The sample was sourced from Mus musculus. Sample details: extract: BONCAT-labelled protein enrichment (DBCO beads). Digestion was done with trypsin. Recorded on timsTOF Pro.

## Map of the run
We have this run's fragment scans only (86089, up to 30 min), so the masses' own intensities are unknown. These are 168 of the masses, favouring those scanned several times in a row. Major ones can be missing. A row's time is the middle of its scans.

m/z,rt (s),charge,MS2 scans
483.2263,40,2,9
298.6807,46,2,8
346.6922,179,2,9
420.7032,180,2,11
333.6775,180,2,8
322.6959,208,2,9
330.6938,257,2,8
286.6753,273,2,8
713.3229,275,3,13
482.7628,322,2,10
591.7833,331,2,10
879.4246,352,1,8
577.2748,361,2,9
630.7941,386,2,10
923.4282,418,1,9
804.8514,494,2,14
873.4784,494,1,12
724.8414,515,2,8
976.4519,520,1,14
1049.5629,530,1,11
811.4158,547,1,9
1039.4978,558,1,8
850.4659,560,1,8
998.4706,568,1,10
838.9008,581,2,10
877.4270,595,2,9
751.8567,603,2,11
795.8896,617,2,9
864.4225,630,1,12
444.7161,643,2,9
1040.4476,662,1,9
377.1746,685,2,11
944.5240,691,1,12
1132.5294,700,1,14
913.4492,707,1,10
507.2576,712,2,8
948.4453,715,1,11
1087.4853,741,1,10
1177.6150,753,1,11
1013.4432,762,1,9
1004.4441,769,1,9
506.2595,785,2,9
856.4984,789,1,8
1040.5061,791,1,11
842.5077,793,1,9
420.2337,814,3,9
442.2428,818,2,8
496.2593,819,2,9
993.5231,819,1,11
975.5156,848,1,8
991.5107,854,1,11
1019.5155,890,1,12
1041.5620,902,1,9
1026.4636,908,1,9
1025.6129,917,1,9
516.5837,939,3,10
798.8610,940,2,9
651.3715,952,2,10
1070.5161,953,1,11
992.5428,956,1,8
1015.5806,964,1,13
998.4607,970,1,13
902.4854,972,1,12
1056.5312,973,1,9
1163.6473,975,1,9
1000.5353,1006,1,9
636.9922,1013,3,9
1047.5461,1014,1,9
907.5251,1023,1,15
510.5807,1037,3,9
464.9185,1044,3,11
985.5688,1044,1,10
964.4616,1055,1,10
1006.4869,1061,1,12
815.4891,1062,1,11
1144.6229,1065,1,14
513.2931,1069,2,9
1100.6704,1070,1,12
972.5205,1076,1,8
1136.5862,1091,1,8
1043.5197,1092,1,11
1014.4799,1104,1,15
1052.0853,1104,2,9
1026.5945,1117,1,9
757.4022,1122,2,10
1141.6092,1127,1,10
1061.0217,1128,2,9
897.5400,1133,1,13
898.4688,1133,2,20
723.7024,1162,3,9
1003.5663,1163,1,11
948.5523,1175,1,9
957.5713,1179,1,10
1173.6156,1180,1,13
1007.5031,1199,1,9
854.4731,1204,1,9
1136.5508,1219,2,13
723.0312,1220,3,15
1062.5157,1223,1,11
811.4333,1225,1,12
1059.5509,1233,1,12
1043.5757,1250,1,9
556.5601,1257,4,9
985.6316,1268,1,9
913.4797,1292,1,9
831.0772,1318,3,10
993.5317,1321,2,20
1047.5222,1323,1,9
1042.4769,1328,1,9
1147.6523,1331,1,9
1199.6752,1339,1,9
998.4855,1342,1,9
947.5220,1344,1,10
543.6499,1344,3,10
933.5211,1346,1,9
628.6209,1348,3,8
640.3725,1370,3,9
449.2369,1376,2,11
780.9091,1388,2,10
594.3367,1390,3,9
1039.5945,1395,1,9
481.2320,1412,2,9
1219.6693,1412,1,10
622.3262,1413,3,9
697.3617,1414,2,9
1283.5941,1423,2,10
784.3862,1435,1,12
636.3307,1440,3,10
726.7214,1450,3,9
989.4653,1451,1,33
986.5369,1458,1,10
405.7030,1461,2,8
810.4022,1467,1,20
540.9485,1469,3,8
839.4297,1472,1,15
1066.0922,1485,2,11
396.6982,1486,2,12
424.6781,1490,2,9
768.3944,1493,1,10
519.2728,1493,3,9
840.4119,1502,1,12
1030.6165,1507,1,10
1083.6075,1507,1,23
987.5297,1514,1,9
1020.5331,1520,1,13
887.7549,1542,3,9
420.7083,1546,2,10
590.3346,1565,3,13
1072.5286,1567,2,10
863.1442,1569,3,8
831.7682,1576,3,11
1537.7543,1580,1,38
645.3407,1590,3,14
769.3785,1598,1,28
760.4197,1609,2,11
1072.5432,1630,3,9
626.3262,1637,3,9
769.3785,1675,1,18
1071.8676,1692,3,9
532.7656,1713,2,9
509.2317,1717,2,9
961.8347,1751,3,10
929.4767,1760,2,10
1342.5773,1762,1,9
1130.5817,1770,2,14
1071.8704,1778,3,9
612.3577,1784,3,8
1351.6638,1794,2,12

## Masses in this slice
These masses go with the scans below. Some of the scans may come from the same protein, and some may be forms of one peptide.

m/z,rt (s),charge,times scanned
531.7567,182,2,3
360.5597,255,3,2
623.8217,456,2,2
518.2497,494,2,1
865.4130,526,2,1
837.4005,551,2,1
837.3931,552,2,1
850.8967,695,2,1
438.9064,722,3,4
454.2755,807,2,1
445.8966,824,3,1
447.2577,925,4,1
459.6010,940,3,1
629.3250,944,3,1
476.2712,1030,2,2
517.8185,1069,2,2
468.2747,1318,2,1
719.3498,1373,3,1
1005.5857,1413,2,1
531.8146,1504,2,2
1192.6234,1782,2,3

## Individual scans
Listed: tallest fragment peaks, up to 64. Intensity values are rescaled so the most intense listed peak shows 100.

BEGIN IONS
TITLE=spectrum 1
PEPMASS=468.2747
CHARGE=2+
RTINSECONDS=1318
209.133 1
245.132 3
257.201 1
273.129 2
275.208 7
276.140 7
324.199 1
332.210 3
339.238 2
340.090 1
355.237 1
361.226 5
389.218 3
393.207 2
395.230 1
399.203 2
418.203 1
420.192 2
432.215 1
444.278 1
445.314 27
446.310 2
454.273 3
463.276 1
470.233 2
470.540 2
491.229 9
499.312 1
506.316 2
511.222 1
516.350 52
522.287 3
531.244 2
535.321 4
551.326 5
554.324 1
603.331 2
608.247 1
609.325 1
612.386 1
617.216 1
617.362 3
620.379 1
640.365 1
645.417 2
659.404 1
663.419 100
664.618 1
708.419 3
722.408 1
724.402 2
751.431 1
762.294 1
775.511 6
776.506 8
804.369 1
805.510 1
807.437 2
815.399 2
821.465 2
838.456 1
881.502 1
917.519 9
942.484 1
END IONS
Assignments:
  275.208 y2
  445.314 y4
  516.350 y5
  663.419 y6
  332.210 y6(2+)
  776.506 y7
  273.129 b2
  420.192 b3
  491.229 b4
  245.132 a2
  389.218 int IFAG
Leading candidate: (+27.99)-MIFAGIKK
Probability: 85%
Other contenders: none

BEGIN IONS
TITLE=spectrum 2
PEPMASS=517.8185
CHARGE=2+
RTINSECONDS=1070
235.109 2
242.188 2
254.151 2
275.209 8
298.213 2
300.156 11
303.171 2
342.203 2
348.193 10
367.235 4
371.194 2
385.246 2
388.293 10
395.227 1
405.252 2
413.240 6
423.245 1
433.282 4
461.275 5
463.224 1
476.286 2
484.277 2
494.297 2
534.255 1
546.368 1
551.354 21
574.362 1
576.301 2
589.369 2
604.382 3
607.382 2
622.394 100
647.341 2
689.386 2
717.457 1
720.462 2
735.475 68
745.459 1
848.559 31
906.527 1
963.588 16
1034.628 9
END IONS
Assignments:
  275.209 y2
  388.293 y3
  551.354 y4
  622.394 y5
  735.475 y6
  848.559 y7
  963.588 y8
  300.156 b3
  413.240 b4
  484.277 b5
  647.341 b6
  395.227 b4-H2O
  385.246 a4
  1034.628 precursor
  235.109 int AY
  242.188 int LK
  298.213 int LIA
  342.203 int DLI
  348.193 int IAY
  405.252 int YLK
  461.275 int LIAY
  476.286 int AYLK
Leading candidate: ADLIAYLKK
Probability: 99%
Other contenders: none

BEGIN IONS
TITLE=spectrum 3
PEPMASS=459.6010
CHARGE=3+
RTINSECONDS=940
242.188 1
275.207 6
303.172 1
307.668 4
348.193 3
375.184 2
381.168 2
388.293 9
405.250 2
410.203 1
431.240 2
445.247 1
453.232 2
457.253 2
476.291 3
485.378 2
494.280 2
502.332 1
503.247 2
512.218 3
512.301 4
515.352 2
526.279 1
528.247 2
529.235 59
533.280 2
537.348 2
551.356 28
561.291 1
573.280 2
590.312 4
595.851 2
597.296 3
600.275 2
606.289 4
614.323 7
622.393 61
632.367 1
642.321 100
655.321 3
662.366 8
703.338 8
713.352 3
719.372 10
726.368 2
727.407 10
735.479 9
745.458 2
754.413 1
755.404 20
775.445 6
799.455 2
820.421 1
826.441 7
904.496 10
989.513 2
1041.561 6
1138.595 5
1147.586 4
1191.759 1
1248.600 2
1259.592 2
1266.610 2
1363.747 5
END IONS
Against scan 2, the neutral mass is about 342.16 Da heavier. The peaks in common include that scan's y2, y3, y4, y5 and y6. Shifted by that mass: scan 2's b3 to 642.321 (b6 here), b4 to 755.404 (b7 here), b5 to 826.441 (b8 here), b6 to 989.513 (b9 here).
Assignments:
  275.207 y2
  388.293 y3
  551.356 y4
  622.393 y5
  735.479 y6
  529.235 b5
  642.321 b6
  755.404 b7
  826.441 b8
  989.513 b9
  614.323 a6
  727.407 a7
  242.188 int LK
  348.193 int IAY
  405.250 int YLK
  476.291 int AYLK
Leading candidate: GERADLIAYLKK
Probability: 99%
Other contenders: none

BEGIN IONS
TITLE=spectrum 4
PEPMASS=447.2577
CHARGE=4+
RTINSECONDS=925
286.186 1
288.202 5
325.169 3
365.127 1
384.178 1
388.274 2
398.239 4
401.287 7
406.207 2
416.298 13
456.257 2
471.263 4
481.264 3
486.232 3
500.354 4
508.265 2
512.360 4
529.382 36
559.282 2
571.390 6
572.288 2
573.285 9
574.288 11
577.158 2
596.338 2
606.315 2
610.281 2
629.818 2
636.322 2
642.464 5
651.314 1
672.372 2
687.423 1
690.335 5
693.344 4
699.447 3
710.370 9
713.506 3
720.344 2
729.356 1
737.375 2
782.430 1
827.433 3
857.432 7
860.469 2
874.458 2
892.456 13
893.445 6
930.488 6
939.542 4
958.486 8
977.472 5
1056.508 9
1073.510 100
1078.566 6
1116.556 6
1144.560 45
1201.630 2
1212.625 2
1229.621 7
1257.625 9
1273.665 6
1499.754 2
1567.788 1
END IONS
Assignments:
  416.298 y3
  529.382 y4
  642.464 y5
  713.506 y6
  596.338 y10(2+)
  710.370 b6
  857.432 b7
  958.486 b8
  1073.510 b9
  1144.560 b10
  1257.625 b11
  286.186 y2-NH3
  512.360 y4-NH3
  481.264 b4-NH3
  693.344 b6-NH3
  930.488 a8
  1116.556 a10
Leading candidate: RGQRPDFTDAIILRK
Probability: 99%
Other contenders: none

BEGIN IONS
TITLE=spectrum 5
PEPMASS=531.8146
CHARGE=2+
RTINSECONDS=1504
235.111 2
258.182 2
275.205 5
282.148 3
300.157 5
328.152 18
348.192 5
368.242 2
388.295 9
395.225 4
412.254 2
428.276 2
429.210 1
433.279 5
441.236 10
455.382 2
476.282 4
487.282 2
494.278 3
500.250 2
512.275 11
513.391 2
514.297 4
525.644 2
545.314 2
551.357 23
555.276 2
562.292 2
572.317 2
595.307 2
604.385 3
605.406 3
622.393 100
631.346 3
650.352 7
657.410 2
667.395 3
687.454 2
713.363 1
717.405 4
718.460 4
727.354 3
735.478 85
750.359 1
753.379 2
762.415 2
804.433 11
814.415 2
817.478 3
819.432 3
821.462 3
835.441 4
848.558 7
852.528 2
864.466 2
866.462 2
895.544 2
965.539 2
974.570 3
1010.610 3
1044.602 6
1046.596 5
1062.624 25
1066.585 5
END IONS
Compared with scan 2, the neutral mass is about 27.99 Da heavier. Recurring here: that scan's y2, y3, y4, y5, y6 and y7. Shifted by that mass: scan 2's b3 to 328.152, b4 to 441.236, b5 to 512.275.
Assignments:
  275.205 y2
  388.295 y3
  551.357 y4
  622.393 y5
  735.478 y6
  368.242 y6(2+)
  848.558 y7
  328.152 b3
  441.236 b4
  512.275 b5
  258.182 y2-NH3
  718.460 y6-NH3
  300.157 a3
  1062.624 precursor
  348.192 int IAY
Leading candidate: (+27.99)-ADLIAYLKK
Probability: 90%
Other contenders: none

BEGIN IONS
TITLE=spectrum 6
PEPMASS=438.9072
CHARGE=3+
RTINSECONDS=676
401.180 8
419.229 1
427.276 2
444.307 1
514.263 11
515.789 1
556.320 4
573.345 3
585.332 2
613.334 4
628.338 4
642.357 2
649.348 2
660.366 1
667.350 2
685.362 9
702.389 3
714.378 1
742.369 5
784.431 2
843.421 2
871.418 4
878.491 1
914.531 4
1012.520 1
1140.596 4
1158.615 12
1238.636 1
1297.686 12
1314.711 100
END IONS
Assignments:
  444.307 y3
  573.345 y4
  702.389 y5
  914.531 y7
  1158.615 y9
  401.180 b3
  514.263 b4
  613.334 b5
  742.369 b6
  871.418 b7
  1140.596 b9
  427.276 y3-NH3
  556.320 y4-NH3
  685.362 y5-NH3
  784.431 y6-NH3
  714.378 a6
  843.421 a7
  1314.711 precursor
Leading candidate: REDLVEEIRR
Probability: 99%
Other contenders: none

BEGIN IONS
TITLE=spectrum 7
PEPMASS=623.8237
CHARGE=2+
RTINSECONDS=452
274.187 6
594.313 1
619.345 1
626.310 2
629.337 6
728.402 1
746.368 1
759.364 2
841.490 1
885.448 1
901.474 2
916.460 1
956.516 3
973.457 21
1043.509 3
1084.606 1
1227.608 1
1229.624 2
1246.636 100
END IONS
Assignments:
  274.187 y2
  746.368 y6
  759.364 b7
  973.457 b9
  885.448 y7-NH3
  1043.509 y9-NH3
  1246.636 precursor
Leading candidate: SVASREEVDVR
Probability: 90%
Other contenders: none

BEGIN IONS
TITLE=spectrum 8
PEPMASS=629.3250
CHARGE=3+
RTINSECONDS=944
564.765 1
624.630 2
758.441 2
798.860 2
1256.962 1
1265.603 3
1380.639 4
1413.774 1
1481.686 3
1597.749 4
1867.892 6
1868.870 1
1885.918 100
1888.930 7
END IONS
Assignments:
  758.441 y6
  1413.774 y11
  564.765 b9(2+)
Leading candidate: EEVDVRREDLVEEIR
Probability: 60%
Other contenders: none

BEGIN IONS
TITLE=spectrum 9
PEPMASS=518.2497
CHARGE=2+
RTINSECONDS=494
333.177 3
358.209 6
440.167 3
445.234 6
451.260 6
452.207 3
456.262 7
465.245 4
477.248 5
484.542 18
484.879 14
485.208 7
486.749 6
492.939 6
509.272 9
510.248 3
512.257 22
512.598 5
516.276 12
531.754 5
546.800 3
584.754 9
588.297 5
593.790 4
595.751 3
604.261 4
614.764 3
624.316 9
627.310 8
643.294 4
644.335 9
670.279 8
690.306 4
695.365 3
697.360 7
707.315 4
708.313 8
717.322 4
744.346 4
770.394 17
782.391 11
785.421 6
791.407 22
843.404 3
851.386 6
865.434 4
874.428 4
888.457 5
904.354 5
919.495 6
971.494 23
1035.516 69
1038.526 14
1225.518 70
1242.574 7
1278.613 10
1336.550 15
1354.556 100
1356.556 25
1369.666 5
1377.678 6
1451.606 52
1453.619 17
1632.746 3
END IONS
Assignments:
  358.209 y4
  445.234 y5
  516.276 y6
  644.335 y7
  791.407 y8
  888.457 y9
  627.310 y7-NH3
Leading candidate: M(+15.99)PFQASPGGK
Probability: 90%
Other contenders: none

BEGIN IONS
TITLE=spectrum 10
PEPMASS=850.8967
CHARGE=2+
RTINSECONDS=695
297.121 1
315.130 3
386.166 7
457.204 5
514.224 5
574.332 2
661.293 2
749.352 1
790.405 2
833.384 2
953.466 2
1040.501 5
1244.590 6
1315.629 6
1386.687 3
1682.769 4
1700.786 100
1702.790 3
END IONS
Assignments:
  574.332 y5
  790.405 y7
  953.466 y8
  1040.501 y9
  1244.590 y11
  1315.629 y12
  315.130 b3
  386.166 b4
  457.204 b5
  514.224 b6
  661.293 b7
  749.352 y14-NH3(2+)
  297.121 b3-H2O
  1700.786 precursor
Leading candidate: (+27.99)-TGQAAGFSYTDANKNK
Probability: 85%
Other contenders: none

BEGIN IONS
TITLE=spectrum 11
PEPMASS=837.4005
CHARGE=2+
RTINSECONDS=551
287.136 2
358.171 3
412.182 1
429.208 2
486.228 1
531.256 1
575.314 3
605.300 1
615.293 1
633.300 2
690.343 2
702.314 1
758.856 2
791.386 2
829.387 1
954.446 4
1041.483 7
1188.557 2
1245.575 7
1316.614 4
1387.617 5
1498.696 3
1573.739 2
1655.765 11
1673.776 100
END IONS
Assignments:
  575.314 y5
  690.343 y6
  791.386 y7
  954.446 y8
  1041.483 y9
  1188.557 y10
  1245.575 y11
  1316.614 y12
  287.136 b3
  358.171 b4
  429.208 b5
  486.228 b6
  633.300 b7
  1498.696 y14-NH3
  412.182 b5-NH3
  615.293 b7-H2O
  702.314 b8-H2O
  605.300 a7
  1673.776 precursor
Leading candidate: TGQAAGFSYTDANKN(+0.98)K
Probability: 50%
Other contenders: TGQAAGFSYTDAN(+0.98)KNK, probability 35%

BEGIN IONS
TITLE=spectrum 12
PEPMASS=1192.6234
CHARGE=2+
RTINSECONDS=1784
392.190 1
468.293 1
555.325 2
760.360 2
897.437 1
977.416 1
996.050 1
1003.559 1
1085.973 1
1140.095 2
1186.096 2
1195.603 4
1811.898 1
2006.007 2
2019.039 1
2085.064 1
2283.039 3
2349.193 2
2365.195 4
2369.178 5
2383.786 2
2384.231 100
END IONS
Assignments:
  468.293 y4
  555.325 y5
  760.360 b9
  977.416 b11
  1811.898 b19-H2O
  2384.231 precursor
Leading candidate: GPAAATAGYGC(+57.02)PLLSDLTLSPVPR
Probability: 60%
Other contenders: none

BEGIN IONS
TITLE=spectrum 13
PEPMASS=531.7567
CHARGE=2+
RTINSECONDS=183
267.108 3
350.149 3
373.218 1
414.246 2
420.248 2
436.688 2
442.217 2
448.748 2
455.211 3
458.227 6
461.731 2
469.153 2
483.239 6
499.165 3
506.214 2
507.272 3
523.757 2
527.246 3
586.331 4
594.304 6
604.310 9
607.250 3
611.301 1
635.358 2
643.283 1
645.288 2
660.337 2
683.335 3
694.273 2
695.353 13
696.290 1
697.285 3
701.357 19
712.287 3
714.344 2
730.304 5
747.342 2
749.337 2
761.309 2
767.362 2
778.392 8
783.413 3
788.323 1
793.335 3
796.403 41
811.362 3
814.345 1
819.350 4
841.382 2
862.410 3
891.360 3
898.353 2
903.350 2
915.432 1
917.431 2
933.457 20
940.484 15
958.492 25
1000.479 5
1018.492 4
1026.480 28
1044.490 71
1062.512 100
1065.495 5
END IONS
Assignments:
  420.248 y4
  507.272 y5
  594.304 y6
  695.353 y7
  796.403 y8
  933.457 y9
  267.108 b2
  730.304 b7
  778.392 y8-H2O
  458.227 y9-H2O(2+)
  350.149 b3-H2O
  712.287 b7-H2O
  811.362 b8-H2O
Leading candidate: EHTTSSSVSK
Probability: 99%
Other contenders: none

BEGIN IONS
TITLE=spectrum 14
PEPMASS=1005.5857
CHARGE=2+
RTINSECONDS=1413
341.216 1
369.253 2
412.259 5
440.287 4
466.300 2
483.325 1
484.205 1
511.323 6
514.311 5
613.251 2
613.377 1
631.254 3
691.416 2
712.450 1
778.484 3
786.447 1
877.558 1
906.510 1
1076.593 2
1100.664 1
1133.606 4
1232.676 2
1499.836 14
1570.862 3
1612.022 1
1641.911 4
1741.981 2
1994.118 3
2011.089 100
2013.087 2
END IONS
Assignments:
  1076.593 y10
  1133.606 y11
  1232.676 y12
  1499.836 y15
  1570.862 y16
  1641.911 y17
  906.510 y19(2+)
  369.253 b4
  440.287 b5
  511.323 b6
  778.484 b9
  877.558 b10
  341.216 int VAVA
Leading candidate: VVAVAAPGLVGPGLTELGHPR
Probability: 90%
Other contenders: none

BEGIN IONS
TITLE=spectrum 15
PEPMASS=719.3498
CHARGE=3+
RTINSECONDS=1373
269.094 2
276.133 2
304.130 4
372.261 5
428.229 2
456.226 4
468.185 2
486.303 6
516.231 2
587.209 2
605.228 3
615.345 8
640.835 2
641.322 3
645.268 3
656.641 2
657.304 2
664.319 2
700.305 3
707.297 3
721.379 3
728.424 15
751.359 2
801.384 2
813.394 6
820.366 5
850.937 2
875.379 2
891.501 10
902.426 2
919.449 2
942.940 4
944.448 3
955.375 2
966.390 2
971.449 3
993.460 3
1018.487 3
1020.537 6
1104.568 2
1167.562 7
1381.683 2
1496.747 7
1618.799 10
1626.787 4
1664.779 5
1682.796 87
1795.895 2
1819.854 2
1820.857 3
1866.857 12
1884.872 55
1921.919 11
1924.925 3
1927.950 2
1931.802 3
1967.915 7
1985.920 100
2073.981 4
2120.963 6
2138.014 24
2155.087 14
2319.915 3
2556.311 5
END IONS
Assignments:
  372.261 y3
  486.303 y4
  615.345 y5
  728.424 y6
  891.501 y7
  1020.537 y8
  1167.562 y9
  640.835 y10(2+)
  1381.683 y11
  1496.747 y12
  813.394 y13(2+)
  1682.796 y14
  1884.872 y15
  942.940 y15(2+)
  1985.920 y16
  993.460 y16(2+)
  1618.799 y14-CH4SO
  1664.779 y14-H2O
  1866.857 y15-H2O
  1921.919 y16-CH4SO
  1967.915 y16-H2O
  456.226 b4-H2O
  971.449 b9-H2O
  276.133 int TW(+15.99)-CO
  304.130 int TW(+15.99)
Leading candidate: GITW(+15.99)GEDTLM(+15.99)EYLENPKK
Probability: 90%
Other contenders: none

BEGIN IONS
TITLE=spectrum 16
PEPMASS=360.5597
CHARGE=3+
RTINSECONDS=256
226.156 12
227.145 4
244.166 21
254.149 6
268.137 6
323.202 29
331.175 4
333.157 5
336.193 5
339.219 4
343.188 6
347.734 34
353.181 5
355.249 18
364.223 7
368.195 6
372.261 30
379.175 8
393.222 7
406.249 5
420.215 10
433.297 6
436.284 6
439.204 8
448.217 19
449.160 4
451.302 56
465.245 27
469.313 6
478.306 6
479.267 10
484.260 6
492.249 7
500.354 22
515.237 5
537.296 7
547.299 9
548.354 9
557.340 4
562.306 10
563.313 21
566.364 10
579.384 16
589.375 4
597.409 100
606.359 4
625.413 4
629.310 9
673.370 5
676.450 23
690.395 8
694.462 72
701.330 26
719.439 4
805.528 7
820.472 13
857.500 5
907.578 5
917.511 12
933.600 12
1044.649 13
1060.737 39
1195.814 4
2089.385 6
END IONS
Assignments:
  244.166 y2
  372.261 y3
  500.354 y4
  597.409 y5
  694.462 y6
  347.734 y6(2+)
  226.156 y2-H2O
  339.219 y6-NH3(2+)
  805.528 y7-NH3
  368.195 b3-H2O
  465.245 b4-H2O
  690.395 b6-H2O
  451.302 int KPPK
  548.354 int PPKKP
Leading candidate: EQKPPKKPK
Probability: 99%
Other contenders: none

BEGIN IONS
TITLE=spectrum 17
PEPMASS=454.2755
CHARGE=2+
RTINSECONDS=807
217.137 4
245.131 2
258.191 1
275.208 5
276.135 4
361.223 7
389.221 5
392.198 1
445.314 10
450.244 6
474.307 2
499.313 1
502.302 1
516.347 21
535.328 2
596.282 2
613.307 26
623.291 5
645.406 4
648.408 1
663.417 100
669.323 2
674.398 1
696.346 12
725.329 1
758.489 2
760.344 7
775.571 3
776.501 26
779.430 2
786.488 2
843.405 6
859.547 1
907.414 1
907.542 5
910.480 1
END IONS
Compared with scan 1, the neutral mass is about 28.00 Da lighter. The peaks in common include that scan's y2, y4, y5, y6 and y7. Moved by the same mass: that scan's b2 to 245.131, b3 to 392.198.
Assignments:
  275.208 y2
  445.314 y4
  516.347 y5
  663.417 y6
  776.501 y7
  245.131 b2
  392.198 b3
  217.137 a2
  907.542 precursor
  276.135 int FAG
Leading candidate: MIFAGIKK
Probability: 99%
Other contenders: none

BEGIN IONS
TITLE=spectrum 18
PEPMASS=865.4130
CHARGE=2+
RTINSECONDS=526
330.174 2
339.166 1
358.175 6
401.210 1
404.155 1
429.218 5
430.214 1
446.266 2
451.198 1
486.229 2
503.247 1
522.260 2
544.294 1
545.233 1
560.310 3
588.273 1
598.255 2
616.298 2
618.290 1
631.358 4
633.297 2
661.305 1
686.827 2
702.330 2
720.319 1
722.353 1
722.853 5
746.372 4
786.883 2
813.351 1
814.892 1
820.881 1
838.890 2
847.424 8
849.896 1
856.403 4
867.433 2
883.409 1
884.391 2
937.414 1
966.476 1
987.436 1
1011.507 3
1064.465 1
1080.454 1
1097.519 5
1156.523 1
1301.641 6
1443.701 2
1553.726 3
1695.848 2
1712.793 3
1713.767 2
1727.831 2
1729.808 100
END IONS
Assignments:
  446.266 y3
  560.310 y4
  631.358 y5
  746.372 y6
  847.424 y7
  1097.519 y9
  686.827 y12(2+)
  1443.701 y13
  722.353 y13(2+)
  814.892 y15(2+)
  358.175 b4
  486.229 b6
  633.297 b7
  720.319 b8
  883.409 b9
  1553.726 y14-H2O
  702.330 b8-H2O
  330.174 a4
  856.403 precursor-H2O(2+)
  1729.808 precursor
Leading candidate: TGQAAGFSYTDANK(+57.02)NK
Probability: 65%
Other contenders: TGQAAGFSYTDANKNK(+57.02), probability 5%

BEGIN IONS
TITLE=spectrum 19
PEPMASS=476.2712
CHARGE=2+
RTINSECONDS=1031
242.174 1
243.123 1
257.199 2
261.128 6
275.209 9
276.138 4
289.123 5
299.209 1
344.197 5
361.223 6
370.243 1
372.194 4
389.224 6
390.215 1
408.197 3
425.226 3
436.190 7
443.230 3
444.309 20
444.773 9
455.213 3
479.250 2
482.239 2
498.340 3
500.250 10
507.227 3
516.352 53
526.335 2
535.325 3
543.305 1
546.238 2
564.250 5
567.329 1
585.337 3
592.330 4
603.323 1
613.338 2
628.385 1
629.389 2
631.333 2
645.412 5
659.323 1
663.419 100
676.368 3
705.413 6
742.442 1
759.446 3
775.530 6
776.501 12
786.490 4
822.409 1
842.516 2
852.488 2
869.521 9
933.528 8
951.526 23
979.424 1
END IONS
Relative to scan 1, this peptide measures about 15.99 Da heavier. Recurring here: scan 1's y2, y5, y6 and y7. Shifted by that mass: that scan's b2 to 289.123, b3 to 436.190, b4 to 507.227.
Assignments:
  275.209 y2
  516.352 y5
  663.419 y6
  776.501 y7
  289.123 b2
  436.190 b3
  507.227 b4
  564.250 b5
  257.199 y2-H2O
  372.194 b3-CH4SO
  443.230 b4-CH4SO
  500.250 b5-CH4SO
  546.238 b5-H2O
  613.338 b6-CH4SO
  659.323 b6-H2O
  261.128 a2
  408.197 a3
  299.209 int GIK
  370.243 int AGIK
Leading candidate: (+27.99)-M(+15.99)IFAGIKK
Probability: 90%
Other contenders: none

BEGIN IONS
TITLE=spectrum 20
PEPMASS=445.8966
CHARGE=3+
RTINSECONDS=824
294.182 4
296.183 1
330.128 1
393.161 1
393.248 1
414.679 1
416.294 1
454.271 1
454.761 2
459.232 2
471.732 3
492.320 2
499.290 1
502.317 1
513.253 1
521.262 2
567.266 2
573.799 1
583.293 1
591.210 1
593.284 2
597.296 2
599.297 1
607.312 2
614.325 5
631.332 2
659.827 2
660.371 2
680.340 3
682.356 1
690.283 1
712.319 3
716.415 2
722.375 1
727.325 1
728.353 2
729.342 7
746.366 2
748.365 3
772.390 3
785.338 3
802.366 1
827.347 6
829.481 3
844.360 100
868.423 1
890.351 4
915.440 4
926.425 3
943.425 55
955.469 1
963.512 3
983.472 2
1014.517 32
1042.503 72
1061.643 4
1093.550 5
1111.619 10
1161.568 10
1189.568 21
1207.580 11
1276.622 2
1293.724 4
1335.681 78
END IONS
Assignments:
  294.182 y2
  393.248 y3
  492.320 y4
  722.375 y6
  499.290 b3
  614.325 b4
  729.342 b5
  844.360 b6
  943.425 b7
  1042.503 b8
  1189.568 b9
  1161.568 y9-H2O
  296.183 b2-NH3
  597.296 b4-NH3
  712.319 b5-NH3
  827.347 b6-NH3
  926.425 b7-NH3
  513.253 b8-NH3(2+)
  915.440 a7
  1014.517 a8
  1335.681 precursor
  330.128 int DDV
Leading candidate: RRWDDDVVFK
Probability: 99%
Other contenders: none

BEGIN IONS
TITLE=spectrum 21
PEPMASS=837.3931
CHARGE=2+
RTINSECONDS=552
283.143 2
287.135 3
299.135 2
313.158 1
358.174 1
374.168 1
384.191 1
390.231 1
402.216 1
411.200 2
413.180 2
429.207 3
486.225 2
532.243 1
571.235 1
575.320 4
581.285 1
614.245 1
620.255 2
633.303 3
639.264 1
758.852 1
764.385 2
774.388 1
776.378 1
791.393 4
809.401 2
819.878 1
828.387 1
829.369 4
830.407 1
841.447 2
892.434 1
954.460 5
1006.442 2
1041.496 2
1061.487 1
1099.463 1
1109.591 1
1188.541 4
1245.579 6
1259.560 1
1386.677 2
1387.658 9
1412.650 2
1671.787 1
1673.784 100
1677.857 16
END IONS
Assignments:
  390.231 y3
  575.320 y5
  791.393 y7
  954.460 y8
  1041.496 y9
  1188.541 y10
  1245.579 y11
  1387.658 y13
  287.135 b3
  358.174 b4
  429.207 b5
  486.225 b6
  633.303 b7
  1099.463 b11
  1412.650 b14
  411.200 b5-H2O
  828.387 precursor-H2O(2+)
  1673.784 precursor
Leading candidate: TGQAAGFSYTDANKN(+0.98)K
Probability: 95%
Other contenders: none

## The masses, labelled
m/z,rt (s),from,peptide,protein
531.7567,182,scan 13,EHTTSSSVSK,Cwc15
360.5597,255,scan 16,EQKPPKKPK,Mecp2
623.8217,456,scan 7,SVASREEVDVR,Hars1
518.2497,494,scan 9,M(+15.99)PFQASPGGK,Mecp2
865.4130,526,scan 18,TGQAAGFSYTDANK(+57.02)NK (uncertain),"Cycs, if the peptide is right"
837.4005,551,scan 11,TGQAAGFSYTDANKN(+0.98)K (site uncertain),Cycs
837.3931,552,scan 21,TGQAAGFSYTDANKN(+0.98)K,Cycs
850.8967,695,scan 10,(+27.99)-TGQAAGFSYTDANKNK,Cycs
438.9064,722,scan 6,REDLVEEIRR,Hars1
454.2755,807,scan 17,MIFAGIKK,Cycs (or a close relative)
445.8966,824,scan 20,RRWDDDVVFK,Cwc15
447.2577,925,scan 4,RGQRPDFTDAIILRK,Drg2
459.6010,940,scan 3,GERADLIAYLKK,Cycs
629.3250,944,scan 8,EEVDVRREDLVEEIR (uncertain),"Hars1, if the peptide is right"
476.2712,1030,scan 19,(+27.99)-M(+15.99)IFAGIKK,Cycs (or a close relative)
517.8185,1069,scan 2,ADLIAYLKK,Cycs
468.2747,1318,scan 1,(+27.99)-MIFAGIKK,Cycs (or a close relative)
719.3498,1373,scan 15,GITW(+15.99)GEDTLM(+15.99)EYLENPKK,Cycs
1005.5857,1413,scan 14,VVAVAAPGLVGPGLTELGHPR,Ahdc1
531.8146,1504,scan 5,(+27.99)-ADLIAYLKK,Cycs
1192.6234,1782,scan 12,GPAAATAGYGC(+57.02)PLLSDLTLSPVPR (uncertain),"Ahdc1, if the peptide is right"

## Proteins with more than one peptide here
- Scans 1, 2, 3, 5, 10, 11, 15, 17, 19 and 21: 5 peptides of Cytochrome c, somatic (Cycs, P62897). These scans cover residues 41-74, 81-88 and 90-101 of its 105 residues. 1 of the peptides could also come from a close relative. Scan 18 may belong here too.
- Scans 6 and 7: 2 peptides of Histidine--tRNA ligase, cytoplasmic (Hars1, Q61035). These scans cover residues 480-500 of its 509 residues. Scan 8 may belong here too.
- Scans 9 and 16: 2 peptides of Methyl-CpG-binding protein 2 (Mecp2, Q9Z2D6). These scans cover residues 169-177 and 224-233 of its 484 residues.
- Scans 13 and 20: 2 peptides of Spliceosome-associated protein CWC15 homolog (Cwc15, Q9JHS9). These scans cover residues 82-91 and 186-195 of its 229 residues.